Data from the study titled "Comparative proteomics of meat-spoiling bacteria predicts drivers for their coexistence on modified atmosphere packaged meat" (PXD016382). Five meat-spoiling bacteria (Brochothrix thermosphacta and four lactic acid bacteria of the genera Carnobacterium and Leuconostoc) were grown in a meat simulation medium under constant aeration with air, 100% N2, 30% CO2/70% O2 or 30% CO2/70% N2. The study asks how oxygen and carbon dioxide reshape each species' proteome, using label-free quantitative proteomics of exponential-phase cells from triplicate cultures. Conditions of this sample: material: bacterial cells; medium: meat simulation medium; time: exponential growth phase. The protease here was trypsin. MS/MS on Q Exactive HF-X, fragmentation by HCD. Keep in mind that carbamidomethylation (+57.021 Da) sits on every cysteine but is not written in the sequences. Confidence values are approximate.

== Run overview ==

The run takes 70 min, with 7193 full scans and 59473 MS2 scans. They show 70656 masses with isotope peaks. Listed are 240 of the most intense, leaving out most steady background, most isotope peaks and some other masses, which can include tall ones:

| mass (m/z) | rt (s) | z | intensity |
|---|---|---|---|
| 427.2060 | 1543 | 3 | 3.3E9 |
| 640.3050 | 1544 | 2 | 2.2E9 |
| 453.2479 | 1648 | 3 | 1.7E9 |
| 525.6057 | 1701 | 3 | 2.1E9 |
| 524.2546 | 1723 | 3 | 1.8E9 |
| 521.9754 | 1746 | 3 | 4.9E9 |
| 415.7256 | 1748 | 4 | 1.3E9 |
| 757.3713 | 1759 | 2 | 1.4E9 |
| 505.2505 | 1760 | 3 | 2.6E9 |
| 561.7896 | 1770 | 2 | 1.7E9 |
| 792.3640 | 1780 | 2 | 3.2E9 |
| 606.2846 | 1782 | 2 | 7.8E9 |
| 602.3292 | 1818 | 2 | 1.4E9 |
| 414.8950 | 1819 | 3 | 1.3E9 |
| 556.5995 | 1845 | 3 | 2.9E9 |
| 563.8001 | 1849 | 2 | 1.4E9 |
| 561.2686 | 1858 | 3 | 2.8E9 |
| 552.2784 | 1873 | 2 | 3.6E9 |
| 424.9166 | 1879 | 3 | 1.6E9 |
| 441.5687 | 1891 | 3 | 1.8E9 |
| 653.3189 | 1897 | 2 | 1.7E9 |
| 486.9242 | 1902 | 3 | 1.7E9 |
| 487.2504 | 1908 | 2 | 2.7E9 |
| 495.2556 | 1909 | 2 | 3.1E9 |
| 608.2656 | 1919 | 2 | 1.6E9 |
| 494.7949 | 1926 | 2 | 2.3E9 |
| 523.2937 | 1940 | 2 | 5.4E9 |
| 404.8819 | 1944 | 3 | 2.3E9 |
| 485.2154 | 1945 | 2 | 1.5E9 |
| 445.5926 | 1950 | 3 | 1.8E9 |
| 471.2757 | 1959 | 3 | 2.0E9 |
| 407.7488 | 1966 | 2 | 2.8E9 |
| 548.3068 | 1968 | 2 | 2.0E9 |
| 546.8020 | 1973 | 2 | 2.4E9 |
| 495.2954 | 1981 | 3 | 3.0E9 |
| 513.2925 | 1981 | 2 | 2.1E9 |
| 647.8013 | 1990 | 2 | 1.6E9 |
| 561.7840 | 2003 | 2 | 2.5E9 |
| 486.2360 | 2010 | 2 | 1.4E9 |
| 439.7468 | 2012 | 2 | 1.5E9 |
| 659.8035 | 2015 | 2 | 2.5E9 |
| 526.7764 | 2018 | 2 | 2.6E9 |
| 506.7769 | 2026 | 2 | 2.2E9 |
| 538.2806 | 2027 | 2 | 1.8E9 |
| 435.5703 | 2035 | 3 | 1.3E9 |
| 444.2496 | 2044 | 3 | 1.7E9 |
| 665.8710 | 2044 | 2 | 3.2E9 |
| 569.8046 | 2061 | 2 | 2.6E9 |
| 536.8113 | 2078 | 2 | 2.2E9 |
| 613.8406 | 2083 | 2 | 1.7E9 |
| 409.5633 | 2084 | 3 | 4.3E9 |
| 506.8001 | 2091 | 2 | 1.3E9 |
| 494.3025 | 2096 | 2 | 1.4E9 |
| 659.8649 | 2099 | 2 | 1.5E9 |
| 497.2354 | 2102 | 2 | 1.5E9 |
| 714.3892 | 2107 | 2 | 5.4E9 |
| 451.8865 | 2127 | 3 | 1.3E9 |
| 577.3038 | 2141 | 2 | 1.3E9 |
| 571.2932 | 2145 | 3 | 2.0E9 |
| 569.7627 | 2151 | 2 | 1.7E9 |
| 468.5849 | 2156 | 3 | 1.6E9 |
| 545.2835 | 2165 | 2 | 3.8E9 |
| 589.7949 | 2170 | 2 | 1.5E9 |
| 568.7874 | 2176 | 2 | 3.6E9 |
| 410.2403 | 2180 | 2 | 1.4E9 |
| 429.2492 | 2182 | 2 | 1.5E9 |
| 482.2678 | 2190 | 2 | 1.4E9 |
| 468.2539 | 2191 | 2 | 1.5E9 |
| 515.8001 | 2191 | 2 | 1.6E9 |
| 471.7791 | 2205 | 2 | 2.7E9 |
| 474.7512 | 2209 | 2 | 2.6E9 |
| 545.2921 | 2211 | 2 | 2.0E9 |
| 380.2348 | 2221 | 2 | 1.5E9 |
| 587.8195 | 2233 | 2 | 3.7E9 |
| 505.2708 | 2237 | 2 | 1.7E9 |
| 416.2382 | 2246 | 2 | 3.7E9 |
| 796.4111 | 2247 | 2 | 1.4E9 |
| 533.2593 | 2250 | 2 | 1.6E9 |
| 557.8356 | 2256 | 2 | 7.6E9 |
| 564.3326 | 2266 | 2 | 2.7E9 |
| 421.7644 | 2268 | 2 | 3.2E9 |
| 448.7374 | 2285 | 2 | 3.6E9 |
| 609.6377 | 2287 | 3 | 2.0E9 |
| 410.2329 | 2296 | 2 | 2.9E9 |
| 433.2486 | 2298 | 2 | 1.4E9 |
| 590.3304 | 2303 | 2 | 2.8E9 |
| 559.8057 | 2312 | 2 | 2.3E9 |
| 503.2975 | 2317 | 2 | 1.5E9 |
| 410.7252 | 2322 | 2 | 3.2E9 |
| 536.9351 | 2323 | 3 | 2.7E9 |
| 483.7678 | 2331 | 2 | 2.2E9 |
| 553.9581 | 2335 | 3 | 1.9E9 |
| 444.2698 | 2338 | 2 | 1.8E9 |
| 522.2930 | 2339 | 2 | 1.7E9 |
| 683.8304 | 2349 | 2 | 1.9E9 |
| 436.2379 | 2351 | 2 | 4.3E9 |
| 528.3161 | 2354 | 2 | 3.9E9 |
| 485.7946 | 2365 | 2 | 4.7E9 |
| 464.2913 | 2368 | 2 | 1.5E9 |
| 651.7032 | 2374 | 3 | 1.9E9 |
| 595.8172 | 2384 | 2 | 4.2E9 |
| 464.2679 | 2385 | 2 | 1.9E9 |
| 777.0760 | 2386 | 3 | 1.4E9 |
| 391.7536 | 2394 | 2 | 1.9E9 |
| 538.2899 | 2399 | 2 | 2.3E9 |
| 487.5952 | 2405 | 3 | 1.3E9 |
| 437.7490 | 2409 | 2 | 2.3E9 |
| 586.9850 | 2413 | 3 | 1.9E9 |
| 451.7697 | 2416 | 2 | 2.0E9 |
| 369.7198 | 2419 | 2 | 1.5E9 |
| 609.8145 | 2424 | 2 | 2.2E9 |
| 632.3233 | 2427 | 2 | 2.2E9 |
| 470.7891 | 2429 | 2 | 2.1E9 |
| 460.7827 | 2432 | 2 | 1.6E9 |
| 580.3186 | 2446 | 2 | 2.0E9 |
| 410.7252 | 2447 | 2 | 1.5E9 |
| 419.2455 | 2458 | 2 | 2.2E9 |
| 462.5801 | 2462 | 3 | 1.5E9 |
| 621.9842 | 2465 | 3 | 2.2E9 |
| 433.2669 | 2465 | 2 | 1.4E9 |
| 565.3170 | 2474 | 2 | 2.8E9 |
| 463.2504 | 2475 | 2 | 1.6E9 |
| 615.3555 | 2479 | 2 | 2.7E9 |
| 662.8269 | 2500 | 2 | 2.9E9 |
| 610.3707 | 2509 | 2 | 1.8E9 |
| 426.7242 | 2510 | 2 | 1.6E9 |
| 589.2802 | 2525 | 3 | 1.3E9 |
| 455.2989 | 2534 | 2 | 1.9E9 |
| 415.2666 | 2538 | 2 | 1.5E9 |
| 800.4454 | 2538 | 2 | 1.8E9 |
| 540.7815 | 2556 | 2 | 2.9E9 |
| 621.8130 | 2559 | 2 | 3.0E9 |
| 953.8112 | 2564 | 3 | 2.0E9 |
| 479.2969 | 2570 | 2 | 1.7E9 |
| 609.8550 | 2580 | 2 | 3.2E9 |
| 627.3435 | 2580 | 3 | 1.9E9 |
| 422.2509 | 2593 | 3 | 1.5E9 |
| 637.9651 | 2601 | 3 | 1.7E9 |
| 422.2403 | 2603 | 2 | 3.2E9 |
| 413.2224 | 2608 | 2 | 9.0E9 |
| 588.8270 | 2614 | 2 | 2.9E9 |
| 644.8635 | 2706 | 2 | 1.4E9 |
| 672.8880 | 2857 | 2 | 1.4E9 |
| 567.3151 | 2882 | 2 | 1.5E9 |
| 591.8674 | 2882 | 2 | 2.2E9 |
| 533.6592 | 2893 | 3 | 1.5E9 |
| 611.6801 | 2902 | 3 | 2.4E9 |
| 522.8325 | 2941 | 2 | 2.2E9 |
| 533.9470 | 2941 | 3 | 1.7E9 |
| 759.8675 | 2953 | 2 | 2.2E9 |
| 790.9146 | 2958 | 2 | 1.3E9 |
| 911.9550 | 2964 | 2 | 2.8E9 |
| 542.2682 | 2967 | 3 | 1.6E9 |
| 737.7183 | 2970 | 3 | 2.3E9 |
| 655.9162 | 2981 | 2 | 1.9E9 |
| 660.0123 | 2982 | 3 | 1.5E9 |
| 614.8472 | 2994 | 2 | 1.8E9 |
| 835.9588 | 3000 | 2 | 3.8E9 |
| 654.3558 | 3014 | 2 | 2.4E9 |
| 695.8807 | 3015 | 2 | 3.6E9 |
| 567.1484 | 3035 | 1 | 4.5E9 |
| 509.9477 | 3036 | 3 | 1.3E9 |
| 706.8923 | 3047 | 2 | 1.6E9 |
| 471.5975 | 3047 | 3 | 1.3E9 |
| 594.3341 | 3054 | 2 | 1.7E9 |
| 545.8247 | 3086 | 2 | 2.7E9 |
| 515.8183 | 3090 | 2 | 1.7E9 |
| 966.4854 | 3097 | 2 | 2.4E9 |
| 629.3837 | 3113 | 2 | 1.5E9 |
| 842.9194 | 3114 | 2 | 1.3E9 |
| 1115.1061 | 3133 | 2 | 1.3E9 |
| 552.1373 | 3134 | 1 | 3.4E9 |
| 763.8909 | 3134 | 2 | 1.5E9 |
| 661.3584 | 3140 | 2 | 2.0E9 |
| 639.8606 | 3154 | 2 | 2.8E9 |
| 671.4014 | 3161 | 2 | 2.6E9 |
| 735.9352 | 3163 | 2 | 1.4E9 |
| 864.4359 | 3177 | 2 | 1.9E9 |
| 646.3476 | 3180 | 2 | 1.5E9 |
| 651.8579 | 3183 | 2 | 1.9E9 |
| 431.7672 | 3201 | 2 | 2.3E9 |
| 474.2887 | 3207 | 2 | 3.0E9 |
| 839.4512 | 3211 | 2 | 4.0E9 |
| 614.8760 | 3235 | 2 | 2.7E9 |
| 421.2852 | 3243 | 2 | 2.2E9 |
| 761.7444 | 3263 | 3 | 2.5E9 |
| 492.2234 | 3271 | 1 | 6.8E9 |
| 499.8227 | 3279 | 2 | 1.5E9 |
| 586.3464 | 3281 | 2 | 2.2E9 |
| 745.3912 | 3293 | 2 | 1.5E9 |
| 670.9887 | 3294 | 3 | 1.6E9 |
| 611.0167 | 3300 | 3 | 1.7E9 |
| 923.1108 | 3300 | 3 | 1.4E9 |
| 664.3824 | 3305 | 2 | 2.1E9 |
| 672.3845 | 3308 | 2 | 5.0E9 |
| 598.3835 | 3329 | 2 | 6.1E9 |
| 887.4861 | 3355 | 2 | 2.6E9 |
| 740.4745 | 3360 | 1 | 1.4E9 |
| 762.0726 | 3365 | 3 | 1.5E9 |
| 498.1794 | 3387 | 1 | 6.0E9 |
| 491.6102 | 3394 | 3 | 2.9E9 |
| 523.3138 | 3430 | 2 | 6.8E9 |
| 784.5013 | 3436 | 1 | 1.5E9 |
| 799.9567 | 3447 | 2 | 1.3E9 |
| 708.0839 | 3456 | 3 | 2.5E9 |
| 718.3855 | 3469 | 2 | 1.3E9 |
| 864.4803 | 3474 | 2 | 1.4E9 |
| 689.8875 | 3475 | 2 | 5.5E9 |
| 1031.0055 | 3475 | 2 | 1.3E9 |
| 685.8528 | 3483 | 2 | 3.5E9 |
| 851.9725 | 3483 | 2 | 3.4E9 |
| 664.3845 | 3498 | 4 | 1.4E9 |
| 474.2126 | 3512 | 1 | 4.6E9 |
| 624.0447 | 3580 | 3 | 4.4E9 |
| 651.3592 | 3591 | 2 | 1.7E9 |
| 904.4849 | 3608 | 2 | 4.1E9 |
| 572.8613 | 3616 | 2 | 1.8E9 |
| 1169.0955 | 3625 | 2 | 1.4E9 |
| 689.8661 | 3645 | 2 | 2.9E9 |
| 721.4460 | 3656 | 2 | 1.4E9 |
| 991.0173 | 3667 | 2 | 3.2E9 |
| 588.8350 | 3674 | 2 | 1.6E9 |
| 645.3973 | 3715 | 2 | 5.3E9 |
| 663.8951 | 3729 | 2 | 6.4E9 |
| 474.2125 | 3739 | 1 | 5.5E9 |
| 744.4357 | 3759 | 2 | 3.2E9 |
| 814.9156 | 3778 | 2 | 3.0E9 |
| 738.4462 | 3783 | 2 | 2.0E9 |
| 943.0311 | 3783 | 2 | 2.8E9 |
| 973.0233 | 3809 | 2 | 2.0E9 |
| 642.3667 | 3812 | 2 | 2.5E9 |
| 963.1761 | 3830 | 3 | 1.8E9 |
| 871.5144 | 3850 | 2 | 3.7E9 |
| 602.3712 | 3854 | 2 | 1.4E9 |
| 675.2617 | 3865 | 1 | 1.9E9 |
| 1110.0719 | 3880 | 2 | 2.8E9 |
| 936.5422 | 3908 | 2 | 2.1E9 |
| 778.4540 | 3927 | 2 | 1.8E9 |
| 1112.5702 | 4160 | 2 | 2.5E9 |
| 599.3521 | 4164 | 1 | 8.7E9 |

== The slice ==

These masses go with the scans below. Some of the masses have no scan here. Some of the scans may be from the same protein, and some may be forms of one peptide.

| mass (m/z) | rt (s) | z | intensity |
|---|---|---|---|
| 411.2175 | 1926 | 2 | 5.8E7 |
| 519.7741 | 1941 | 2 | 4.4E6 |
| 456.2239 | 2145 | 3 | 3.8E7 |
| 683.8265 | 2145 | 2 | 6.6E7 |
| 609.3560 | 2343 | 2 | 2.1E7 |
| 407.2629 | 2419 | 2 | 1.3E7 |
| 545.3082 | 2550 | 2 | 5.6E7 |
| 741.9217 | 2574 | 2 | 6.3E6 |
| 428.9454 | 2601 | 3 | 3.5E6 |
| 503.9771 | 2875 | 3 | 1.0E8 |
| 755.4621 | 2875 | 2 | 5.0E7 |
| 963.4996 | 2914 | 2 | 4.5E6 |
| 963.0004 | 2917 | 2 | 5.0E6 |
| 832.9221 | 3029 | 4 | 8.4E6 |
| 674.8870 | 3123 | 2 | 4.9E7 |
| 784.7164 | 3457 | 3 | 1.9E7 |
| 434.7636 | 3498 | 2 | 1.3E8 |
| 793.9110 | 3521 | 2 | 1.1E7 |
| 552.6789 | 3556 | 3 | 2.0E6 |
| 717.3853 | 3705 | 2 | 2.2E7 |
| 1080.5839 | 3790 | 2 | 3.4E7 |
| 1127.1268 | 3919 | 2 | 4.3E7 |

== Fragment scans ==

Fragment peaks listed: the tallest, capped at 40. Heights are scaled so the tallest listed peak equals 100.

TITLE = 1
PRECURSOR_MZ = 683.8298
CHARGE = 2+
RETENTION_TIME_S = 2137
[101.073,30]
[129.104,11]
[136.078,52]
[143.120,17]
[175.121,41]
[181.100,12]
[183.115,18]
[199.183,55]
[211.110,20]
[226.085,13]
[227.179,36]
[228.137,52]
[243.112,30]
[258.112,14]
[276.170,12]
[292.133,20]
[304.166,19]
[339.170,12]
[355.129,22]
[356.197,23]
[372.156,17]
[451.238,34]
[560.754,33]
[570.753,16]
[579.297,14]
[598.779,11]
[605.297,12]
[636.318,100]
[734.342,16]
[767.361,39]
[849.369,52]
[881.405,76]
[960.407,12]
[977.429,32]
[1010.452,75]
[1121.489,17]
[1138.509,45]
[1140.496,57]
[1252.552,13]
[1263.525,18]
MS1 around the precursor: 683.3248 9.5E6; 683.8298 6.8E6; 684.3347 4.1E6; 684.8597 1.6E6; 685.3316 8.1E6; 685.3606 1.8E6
Sequence: INQENMGQFER selected as M+1
How sure: highly likely, 90%
Peak identities:
101.07 imm. Q
175.12 y1+
211.11 b2-NH3+
228.14 b2+
243.11 internal-NQ
258.11 internal-QE
304.17 y2+
339.17 b3-NH3+
356.20 b3+
372.16 internal-NQE
451.24 y3+
560.75 y9-H2O++
579.30 y4+
636.32 y5+
767.36 y6+
881.41 y7+
1010.45 y8+
1121.49 y9-NH3+
1138.51 y9+
1252.55 y10+

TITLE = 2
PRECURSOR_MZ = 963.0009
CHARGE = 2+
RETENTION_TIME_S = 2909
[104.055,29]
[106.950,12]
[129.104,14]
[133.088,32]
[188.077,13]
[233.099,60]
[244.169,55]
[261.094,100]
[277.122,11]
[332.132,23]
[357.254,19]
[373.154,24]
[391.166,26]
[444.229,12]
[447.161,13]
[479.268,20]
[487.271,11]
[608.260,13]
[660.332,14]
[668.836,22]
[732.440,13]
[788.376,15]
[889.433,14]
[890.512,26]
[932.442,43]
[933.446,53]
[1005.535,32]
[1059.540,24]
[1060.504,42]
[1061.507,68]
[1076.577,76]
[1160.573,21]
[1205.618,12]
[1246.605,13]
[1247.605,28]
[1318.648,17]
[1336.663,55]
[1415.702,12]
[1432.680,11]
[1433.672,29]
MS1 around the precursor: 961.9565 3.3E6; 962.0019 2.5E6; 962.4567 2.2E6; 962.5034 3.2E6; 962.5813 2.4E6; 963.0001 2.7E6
Sequence: AFYKDQLGITPQSWDR
How sure: highly likely, 90%
Peak identities:
608.26 b5-NH3+
788.38 y6+
889.43 y7+
1059.54 y9+
1415.70 y12+

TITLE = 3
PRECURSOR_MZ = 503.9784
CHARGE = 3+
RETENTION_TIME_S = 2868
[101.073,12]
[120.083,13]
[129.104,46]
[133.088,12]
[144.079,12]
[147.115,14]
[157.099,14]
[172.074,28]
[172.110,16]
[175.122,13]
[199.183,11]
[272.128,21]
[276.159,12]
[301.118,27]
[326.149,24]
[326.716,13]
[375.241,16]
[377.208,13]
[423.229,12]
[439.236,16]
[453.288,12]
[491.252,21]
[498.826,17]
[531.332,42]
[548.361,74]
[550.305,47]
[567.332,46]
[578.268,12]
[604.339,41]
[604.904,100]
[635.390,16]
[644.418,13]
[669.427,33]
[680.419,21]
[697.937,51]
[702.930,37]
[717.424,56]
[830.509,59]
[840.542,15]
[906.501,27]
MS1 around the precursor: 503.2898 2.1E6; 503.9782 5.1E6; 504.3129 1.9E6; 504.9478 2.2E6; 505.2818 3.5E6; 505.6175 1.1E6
Sequence: KIPNNILLLNTEK
How sure: almost certain, 99%
Peak identities:
129.10 y1-H2O+
147.12 y1+
276.16 y2+
326.15 internal-PNN
377.21 y3+
439.24 internal-IPNN
453.29 b4+
491.25 y4+
550.31 b5-NH3+
567.33 b5+
604.34 y5+
680.42 b6+
717.42 y6+
830.51 y7+

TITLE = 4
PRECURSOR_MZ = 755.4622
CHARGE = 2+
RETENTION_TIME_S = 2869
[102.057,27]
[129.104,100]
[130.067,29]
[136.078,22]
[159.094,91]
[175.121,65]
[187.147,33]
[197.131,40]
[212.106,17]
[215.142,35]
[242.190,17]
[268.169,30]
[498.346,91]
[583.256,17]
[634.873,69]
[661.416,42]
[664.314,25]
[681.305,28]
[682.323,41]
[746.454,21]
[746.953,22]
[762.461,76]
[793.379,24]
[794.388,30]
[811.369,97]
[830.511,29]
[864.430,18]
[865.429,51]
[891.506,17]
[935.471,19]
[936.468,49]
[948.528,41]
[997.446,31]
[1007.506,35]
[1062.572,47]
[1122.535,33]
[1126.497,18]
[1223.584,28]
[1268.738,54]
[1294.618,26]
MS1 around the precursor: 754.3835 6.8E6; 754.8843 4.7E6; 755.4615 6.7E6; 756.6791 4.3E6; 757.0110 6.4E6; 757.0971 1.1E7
Sequence: KIPNNILLLNTEK
How sure: about even, 60%
Peak identities:
242.19 b2+
634.87 y11++
746.45 p-H2O++
746.95 p-NH3++
830.51 y7+
1268.74 y11+

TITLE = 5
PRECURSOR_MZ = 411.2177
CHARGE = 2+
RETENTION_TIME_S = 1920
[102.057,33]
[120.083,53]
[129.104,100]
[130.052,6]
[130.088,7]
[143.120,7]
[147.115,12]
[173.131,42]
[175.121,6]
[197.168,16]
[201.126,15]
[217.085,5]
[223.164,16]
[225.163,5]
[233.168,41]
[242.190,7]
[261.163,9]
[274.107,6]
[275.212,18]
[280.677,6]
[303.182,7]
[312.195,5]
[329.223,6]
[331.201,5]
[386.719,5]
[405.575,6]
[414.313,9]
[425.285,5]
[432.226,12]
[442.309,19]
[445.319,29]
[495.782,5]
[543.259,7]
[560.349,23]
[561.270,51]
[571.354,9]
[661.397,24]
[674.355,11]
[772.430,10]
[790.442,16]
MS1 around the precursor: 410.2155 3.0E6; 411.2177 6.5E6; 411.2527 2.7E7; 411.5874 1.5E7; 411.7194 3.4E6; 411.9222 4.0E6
Sequence: FLEEAGR
How sure: almost certain, 99%
Peak identities:
102.06 imm. E
120.08 imm. F
175.12 y1+
233.17 a2+
261.16 b2+
303.18 y3+
432.23 y4+
543.26 y5-H2O+
561.27 y5+
674.36 y6+
Further peaks fit a co-eluting peptide: KISIETDGLKK, charge 3, m/z 411.25; its peaks: y1+ 147.12, b2+ 242.19, y2+ 275.21, b3+ 329.22, b4+ 442.31, y4+ 445.32, y5+ 560.35, b5+ 571.35, y6+ 661.40, y7+ 790.44

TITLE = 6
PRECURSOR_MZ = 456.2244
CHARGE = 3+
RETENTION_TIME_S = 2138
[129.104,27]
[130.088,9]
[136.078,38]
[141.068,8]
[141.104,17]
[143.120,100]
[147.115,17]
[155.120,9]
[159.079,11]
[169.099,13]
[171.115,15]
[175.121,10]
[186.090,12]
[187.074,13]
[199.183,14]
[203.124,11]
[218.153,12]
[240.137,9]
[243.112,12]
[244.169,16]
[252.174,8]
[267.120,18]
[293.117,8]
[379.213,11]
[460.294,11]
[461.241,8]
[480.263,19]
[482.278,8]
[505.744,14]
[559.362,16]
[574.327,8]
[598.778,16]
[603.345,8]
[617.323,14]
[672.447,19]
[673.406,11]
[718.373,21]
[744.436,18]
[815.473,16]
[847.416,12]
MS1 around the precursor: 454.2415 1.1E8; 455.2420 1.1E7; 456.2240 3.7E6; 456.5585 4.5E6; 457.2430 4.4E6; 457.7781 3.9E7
Sequence: GIGEYETHTGFR
How sure: almost certain, 99%
Peak identities:
136.08 imm. Y
141.07 internal-TG-H2O
143.12 a2+
159.08 internal-TG
171.12 b2+
175.12 y1+
187.07 internal-GE
293.12 internal-EY
379.21 y3+
480.26 y4+
505.74 y8++
598.78 y10++
617.32 y5+
718.37 y6+
847.42 y7+

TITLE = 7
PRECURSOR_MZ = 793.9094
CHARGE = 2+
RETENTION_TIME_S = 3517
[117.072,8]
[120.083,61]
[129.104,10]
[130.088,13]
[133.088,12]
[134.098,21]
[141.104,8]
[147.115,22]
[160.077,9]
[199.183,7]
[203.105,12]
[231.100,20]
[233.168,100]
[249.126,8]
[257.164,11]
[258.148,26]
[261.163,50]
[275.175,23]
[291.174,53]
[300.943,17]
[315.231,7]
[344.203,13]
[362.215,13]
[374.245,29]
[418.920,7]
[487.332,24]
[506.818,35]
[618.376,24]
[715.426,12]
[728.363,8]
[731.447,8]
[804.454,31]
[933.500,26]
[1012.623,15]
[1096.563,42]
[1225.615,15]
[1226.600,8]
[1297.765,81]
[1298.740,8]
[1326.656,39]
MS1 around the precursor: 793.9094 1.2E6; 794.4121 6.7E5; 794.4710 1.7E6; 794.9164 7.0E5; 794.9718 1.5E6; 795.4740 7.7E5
Sequence: LFTEYEWMLVQK
How sure: almost certain, 99%
Peak identities:
120.08 imm. F
129.10 y1-H2O+
130.09 y1-NH3+
147.12 y1+
203.11 internal-TE-CO
231.10 internal-TE
233.17 a2+
249.13 internal-FT
257.16 y2-H2O+
258.15 y2-NH3+
261.16 b2+
275.18 y2+
344.20 b3-H2O+
362.22 b3+
374.25 y3+
487.33 y4+
618.38 y5+
728.36 y11-H2O++
804.45 y6+
933.50 y7+
1096.56 y8+
1225.62 y9+
1326.66 y10+

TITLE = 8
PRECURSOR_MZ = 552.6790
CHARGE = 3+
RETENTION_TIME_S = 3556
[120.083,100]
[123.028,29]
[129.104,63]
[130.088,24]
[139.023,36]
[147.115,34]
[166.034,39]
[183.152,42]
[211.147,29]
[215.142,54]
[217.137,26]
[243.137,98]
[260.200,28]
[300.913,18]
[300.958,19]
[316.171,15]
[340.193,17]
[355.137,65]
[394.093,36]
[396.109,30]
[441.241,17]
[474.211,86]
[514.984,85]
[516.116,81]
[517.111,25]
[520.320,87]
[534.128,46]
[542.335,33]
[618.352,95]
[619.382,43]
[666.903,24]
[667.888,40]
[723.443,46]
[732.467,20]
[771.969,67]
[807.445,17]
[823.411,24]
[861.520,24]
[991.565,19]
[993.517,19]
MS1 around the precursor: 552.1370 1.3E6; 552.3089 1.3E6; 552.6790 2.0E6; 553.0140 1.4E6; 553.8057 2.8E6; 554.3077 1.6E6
Sequence: LPLETIKEIVPYLK
How sure: almost certain, 99%
Peak identities:
129.10 y1-H2O+
130.09 y1-NH3+
147.12 y1+
183.15 a2+
211.15 b2+
260.20 y2+
340.19 internal-PLE
441.24 internal-PLET
514.98 y13+++
520.32 y4+
666.90 y11++
723.44 y12++
771.97 y13++
861.52 y7+

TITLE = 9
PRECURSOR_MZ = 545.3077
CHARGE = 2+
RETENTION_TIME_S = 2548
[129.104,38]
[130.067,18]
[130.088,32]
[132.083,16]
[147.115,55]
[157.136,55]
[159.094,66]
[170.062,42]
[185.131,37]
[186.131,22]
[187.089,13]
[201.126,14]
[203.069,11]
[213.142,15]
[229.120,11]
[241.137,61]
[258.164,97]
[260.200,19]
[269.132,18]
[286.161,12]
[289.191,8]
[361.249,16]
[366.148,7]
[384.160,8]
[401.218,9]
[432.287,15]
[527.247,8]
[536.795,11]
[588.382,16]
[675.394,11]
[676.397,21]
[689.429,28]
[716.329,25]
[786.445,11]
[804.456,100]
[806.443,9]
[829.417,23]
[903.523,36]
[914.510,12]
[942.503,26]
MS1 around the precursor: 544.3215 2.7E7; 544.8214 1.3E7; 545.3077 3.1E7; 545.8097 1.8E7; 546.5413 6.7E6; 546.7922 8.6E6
Sequence: WVDTGVATLK
How sure: almost certain, 99%
Peak identities:
129.10 y1-H2O+
130.09 y1-NH3+
147.12 y1+
159.09 imm. W
258.16 a2+
260.20 y2+
286.16 b2+
361.25 y3+
432.29 y4+
536.80 p-NH3++
588.38 y6+
689.43 y7+
786.45 y8-H2O+
804.46 y8+
903.52 y9+

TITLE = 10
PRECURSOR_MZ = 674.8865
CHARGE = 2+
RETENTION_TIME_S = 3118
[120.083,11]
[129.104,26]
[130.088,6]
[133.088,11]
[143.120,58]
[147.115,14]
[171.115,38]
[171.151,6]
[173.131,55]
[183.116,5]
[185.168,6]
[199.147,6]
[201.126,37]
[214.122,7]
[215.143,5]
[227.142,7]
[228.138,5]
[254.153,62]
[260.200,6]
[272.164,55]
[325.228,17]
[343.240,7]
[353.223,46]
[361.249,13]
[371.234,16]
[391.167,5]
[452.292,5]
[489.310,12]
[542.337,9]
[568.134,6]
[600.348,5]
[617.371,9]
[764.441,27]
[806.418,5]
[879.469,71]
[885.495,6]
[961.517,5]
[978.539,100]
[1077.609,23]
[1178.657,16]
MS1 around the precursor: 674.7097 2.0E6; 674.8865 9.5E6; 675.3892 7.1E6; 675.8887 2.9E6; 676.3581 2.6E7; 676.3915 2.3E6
Sequence: GITVVDFQQTLK
How sure: almost certain, 99%
Peak identities:
120.08 imm. F
129.10 y1-H2O+
130.09 y1-NH3+
143.12 a2+
147.12 y1+
171.12 b2+
171.15 internal-VV-CO
173.13 internal-TV-CO
183.12 internal-TV-H2O
199.15 internal-VV
201.13 internal-TV
215.14 internal-IT
254.15 b3-H2O+
260.20 y2+
272.16 b3+
343.24 y3-H2O+
353.22 b4-H2O+
361.25 y3+
371.23 b4+
391.17 internal-DFQ
452.29 b5-H2O+
489.31 y4+
600.35 y5-NH3+
617.37 y5+
764.44 y6+
879.47 y7+
961.52 y8-NH3+
978.54 y8+
1077.61 y9+
1178.66 y10+

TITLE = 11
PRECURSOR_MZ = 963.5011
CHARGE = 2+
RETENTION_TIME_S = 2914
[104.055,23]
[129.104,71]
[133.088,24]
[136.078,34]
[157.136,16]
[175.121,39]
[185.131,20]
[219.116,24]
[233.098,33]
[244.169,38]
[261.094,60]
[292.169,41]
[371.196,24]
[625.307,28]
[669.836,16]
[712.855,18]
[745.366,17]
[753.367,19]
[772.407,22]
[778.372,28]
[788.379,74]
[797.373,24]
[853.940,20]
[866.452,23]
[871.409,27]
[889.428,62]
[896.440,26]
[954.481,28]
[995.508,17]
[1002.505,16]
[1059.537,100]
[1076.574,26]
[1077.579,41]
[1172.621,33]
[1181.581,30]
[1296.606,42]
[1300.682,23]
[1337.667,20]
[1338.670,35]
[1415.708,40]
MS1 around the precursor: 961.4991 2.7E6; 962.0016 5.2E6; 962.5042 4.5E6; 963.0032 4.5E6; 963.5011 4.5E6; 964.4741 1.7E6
Sequence: AFYKDQLGITPQSWDR selected as M+1
How sure: almost certain, 99%
Peak identities:
136.08 imm. Y
175.12 y1+
219.12 b2+
292.17 internal-YK
625.31 b5+
753.37 b6+
772.41 y13++
788.38 y6+
853.94 y14++
866.45 b7+
889.43 y7+
954.48 p-NH3++
1002.51 y8+
1059.54 y9+
1172.62 y10+
1300.68 y11+
1415.71 y12+

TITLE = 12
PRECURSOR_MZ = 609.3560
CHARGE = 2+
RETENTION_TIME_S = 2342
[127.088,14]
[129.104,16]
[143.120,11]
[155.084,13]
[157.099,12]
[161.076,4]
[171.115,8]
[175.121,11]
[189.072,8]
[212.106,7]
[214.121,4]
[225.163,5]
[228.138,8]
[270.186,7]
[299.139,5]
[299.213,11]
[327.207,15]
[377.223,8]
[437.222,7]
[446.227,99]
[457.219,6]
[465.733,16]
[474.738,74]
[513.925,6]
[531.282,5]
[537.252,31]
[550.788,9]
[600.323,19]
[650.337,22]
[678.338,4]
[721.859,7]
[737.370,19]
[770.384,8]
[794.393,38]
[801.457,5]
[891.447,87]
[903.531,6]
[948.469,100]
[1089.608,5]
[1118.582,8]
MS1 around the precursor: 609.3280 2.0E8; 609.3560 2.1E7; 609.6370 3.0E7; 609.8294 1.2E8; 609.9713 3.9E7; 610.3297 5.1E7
Sequence: KWVDTGVATLK
How sure: about even, 60%
Peak identities:
903.53 y9+
1089.61 y10+

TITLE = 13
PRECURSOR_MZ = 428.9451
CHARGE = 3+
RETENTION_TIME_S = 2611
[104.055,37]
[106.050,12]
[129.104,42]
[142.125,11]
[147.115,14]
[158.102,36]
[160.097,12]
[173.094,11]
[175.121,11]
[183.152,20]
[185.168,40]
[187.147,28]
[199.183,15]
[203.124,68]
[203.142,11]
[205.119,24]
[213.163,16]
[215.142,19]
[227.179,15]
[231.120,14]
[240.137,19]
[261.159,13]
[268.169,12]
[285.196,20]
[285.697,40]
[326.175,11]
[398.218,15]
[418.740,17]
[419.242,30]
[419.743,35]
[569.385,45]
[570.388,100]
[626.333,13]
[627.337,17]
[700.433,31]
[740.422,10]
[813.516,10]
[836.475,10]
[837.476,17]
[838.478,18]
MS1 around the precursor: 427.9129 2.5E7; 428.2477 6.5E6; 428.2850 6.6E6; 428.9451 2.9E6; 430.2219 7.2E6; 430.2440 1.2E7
Sequence: VIEKLPLETIK selected as M+2
How sure: about even, 60%
Peak identities:
147.12 y1+
185.17 a2+
213.16 b2+
700.43 y6+
813.52 y7+

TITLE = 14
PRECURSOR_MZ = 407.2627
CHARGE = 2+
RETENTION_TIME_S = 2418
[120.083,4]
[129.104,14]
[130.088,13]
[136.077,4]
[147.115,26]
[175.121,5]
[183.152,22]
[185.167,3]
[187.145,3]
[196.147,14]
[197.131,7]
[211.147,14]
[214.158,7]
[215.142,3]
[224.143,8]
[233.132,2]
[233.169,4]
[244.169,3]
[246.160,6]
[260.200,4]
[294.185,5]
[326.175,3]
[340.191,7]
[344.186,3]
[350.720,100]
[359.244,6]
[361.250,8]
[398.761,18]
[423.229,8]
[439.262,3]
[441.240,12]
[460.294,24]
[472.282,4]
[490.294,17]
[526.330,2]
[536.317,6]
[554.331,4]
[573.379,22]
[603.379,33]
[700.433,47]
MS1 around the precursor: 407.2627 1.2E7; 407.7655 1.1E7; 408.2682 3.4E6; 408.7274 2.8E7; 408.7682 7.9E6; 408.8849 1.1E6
Against scan 8, this peptide measures about 842.50 Da lighter. Recurring here: that scan's b2+, y1+ and y2+. Moved by the same mass, divided by the ion's charge: scan 8's y13++ to 350.72 (y6++ here).
Sequence: LPLETIK
How sure: almost certain, 99%
Peak identities:
129.10 y1-H2O+
130.09 y1-NH3+
147.12 y1+
183.15 a2+
187.15 internal-TI-CO
197.13 internal-TI-H2O
211.15 b2+
215.14 internal-TI
260.20 y2+
326.18 internal-LET-H2O
340.19 internal-PLE
344.19 internal-LET
350.72 y6++
361.25 y3+
441.24 internal-PLET
472.28 y4-H2O+
490.29 y4+
526.33 a5+
536.32 b5-H2O+
554.33 b5+
603.38 y5+
700.43 y6+

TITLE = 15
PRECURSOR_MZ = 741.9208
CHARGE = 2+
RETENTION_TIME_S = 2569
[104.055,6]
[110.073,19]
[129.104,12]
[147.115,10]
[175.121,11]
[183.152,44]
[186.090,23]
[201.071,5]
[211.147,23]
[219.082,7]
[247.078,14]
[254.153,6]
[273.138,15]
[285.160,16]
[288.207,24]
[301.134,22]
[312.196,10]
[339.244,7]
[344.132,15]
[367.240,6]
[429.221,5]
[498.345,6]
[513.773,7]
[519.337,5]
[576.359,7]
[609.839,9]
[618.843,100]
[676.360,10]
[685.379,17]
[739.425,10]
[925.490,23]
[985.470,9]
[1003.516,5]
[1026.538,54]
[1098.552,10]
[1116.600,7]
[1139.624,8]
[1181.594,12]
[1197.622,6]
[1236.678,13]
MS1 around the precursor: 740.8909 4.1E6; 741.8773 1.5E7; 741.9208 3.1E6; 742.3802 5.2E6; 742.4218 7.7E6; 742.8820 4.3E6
Sequence: LPGVIQQQIETEK
How sure: highly likely, 90%
Peak identities:
129.10 y1-H2O+
147.12 y1+
183.15 a2+
211.15 b2+
254.15 internal-PGV
339.24 a4+
367.24 b4+
685.38 y12++
1003.52 y8+
1116.60 y9+
Further peaks fit a co-eluting peptide: MDPITGEYGPFKK, charge 2, m/z 741.88; its peaks: b2+ 247.08, b3+ 344.13, y4+ 519.34, y5+ 576.36, y6+ 739.43, y8+ 925.49, y9+ 1026.54, y10+ 1139.62, y11+ 1236.68

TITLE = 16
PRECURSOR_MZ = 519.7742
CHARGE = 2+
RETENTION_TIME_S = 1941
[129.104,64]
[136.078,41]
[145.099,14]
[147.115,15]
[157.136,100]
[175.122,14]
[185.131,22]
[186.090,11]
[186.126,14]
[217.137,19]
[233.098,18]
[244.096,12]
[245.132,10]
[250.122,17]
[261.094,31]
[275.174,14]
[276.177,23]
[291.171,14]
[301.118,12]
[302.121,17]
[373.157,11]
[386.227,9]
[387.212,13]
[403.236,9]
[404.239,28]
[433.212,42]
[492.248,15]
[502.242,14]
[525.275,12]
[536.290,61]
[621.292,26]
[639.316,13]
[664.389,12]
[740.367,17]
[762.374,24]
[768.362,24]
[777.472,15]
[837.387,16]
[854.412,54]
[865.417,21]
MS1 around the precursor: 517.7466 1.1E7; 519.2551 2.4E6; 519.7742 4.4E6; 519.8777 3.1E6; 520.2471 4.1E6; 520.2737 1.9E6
Sequence: AINTNSFSGK
How sure: almost certain, 99%
Peak identities:
129.10 y1-H2O+
147.12 y1+
157.14 a2+
185.13 b2+
186.13 y2-H2O+
291.17 y3+
525.28 y5+
639.32 y6+
740.37 y7+
837.39 y8-NH3+
854.41 y8+

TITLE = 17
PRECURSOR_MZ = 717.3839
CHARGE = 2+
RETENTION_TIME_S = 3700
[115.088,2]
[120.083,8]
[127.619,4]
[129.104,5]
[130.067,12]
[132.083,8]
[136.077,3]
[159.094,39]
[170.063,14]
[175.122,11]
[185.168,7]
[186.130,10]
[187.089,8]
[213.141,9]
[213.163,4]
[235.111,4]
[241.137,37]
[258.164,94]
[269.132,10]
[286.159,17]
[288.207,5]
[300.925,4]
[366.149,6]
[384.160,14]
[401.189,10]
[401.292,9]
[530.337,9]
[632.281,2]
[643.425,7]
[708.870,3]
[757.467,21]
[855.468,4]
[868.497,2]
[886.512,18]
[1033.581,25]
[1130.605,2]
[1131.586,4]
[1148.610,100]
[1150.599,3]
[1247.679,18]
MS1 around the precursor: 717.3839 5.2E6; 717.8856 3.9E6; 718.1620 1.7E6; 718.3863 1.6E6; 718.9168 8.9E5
Sequence: WVDFENLELLR
How sure: almost certain, 99%
Peak identities:
120.08 imm. F
159.09 imm. W
175.12 y1+
258.16 a2+
286.16 b2+
288.21 y2+
401.19 b3+
401.29 y3+
530.34 y4+
643.43 y5+
708.87 p-NH3++
757.47 y6+
868.50 y7-H2O+
886.51 y7+
1033.58 y8+
1130.61 y9-H2O+
1131.59 y9-NH3+
1148.61 y9+
1247.68 y10+

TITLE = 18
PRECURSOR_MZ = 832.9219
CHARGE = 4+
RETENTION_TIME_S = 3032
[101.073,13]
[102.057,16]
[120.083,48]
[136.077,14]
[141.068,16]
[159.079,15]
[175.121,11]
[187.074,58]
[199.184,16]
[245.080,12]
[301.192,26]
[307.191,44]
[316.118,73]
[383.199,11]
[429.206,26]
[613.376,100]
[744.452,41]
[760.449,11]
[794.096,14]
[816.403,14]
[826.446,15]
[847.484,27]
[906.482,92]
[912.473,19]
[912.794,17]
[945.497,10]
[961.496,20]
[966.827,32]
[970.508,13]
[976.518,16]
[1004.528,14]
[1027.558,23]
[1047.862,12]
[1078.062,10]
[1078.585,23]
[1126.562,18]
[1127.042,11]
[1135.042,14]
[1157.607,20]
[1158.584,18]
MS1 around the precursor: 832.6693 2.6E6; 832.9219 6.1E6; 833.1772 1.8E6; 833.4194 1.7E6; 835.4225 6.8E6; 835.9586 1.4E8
Sequence: no peptide assigned

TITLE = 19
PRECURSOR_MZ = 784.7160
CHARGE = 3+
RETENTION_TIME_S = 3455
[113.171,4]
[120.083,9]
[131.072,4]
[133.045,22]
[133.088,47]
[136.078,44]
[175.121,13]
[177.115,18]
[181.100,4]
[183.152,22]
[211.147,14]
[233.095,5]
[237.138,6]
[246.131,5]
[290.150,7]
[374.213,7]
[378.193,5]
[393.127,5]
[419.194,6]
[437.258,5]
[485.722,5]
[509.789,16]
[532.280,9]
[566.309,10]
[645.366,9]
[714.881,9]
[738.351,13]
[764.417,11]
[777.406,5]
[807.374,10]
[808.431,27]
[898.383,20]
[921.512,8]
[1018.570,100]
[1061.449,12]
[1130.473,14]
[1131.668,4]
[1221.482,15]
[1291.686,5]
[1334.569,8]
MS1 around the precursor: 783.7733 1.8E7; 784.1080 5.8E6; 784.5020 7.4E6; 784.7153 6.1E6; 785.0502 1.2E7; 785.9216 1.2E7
Sequence: HVTVEGDCYCIPIYLLEDR
How sure: almost certain, 99%
Peak identities:
133.05 imm. C(cam)
136.08 imm. Y
175.12 y1+
183.15 internal-IP-CO
211.15 internal-IP
237.14 b2+
290.15 y2+
374.21 internal-PIY
419.19 y3+
437.26 b4+
509.79 y8++
532.28 y4+
645.37 y5+
738.35 b7+
808.43 y6+
898.38 b8+
921.51 y7+
1018.57 y8+
1061.45 b9+
1221.48 b10+
1291.69 y10+
1334.57 b11+

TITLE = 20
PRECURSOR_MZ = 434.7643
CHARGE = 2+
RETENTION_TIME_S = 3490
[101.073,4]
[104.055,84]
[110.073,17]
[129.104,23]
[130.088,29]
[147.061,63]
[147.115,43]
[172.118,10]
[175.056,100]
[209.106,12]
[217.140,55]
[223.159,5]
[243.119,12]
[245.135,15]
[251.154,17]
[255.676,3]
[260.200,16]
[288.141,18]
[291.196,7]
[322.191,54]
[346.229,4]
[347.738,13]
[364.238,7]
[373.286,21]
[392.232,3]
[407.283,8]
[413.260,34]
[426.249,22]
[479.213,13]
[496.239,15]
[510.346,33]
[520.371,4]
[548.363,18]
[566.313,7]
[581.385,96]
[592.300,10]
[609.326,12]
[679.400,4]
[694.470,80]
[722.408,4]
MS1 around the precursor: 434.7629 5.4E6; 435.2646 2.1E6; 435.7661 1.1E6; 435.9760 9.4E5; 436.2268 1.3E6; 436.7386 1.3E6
Sequence: unidentified

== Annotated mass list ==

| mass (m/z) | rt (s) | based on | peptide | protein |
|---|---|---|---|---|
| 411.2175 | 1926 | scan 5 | FLEEAGR | Uncharacterized protein (A0A2R7ZWE7) |
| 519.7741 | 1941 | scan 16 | AINTNSFSGK | Uncharacterized protein (A0A2R7ZWE7) |
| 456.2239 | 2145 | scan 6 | GIGEYETHTGFR | Uncharacterized protein (A0A2R7ZWE7) |
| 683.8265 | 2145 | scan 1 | INQENMGQFER selected as M+1 | sufB |
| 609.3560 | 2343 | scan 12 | KWVDTGVATLK (uncertain) | Uncharacterized protein (A0A7Z8D0K8), if the peptide is right |
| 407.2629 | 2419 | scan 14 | LPLETIK | Uncharacterized protein (A0A2R7ZWE7) |
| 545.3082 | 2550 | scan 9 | WVDTGVATLK | Uncharacterized protein (A0A7Z8D0K8) |
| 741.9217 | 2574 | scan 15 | LPGVIQQQIETEK | Uncharacterized protein (A0A7Z8D0K8) |
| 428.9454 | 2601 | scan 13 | VIEKLPLETIK selected as M+2 (uncertain) | Uncharacterized protein (A0A2R7ZWE7), if the peptide is right |
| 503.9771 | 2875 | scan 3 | KIPNNILLLNTEK | Uncharacterized protein (A0A2R7ZWE7) |
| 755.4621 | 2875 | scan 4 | KIPNNILLLNTEK (uncertain) | Uncharacterized protein (A0A2R7ZWE7), if the peptide is right |
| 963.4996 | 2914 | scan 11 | AFYKDQLGITPQSWDR selected as M+1 | Uncharacterized protein (A0A7Z8D0K8) |
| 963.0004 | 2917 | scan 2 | AFYKDQLGITPQSWDR | Uncharacterized protein (A0A7Z8D0K8) |
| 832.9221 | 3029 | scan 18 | no label | - |
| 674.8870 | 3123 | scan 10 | GITVVDFQQTLK | Uncharacterized protein (A0A2R7ZWE7) |
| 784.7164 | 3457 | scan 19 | HVTVEGDCYCIPIYLLEDR | Uncharacterized protein (A0A2R7ZWE7) |
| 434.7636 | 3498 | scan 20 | no label | - |
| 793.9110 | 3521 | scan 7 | LFTEYEWMLVQK | Uncharacterized protein (A0A7Z8D0K8) |
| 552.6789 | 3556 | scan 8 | LPLETIKEIVPYLK | Uncharacterized protein (A0A2R7ZWE7) |
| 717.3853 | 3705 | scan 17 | WVDFENLELLR | Uncharacterized protein (A0A2R7ZWE7) |
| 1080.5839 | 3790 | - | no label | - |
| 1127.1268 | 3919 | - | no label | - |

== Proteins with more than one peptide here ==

- Scans 2, 7, 9, 11 and 15: 4 peptides of Uncharacterized protein (CKN69_01560, A0A7Z8D0K8). These scans cover residues 22-37, 56-67, 97-106 and 146-158 of its 177 residues. Scan 12 may belong here too.
- Scans 3, 5, 6, 8, 10, 14, 16, 17 and 19: 9 peptides of Uncharacterized protein (CKN69_08970, A0A2R7ZWE7). These scans cover residues 21-57, 68-74, 81-91, 175-188, 197-215 and 218-227 of its 254 residues. Scans 4 and 13 may belong here too.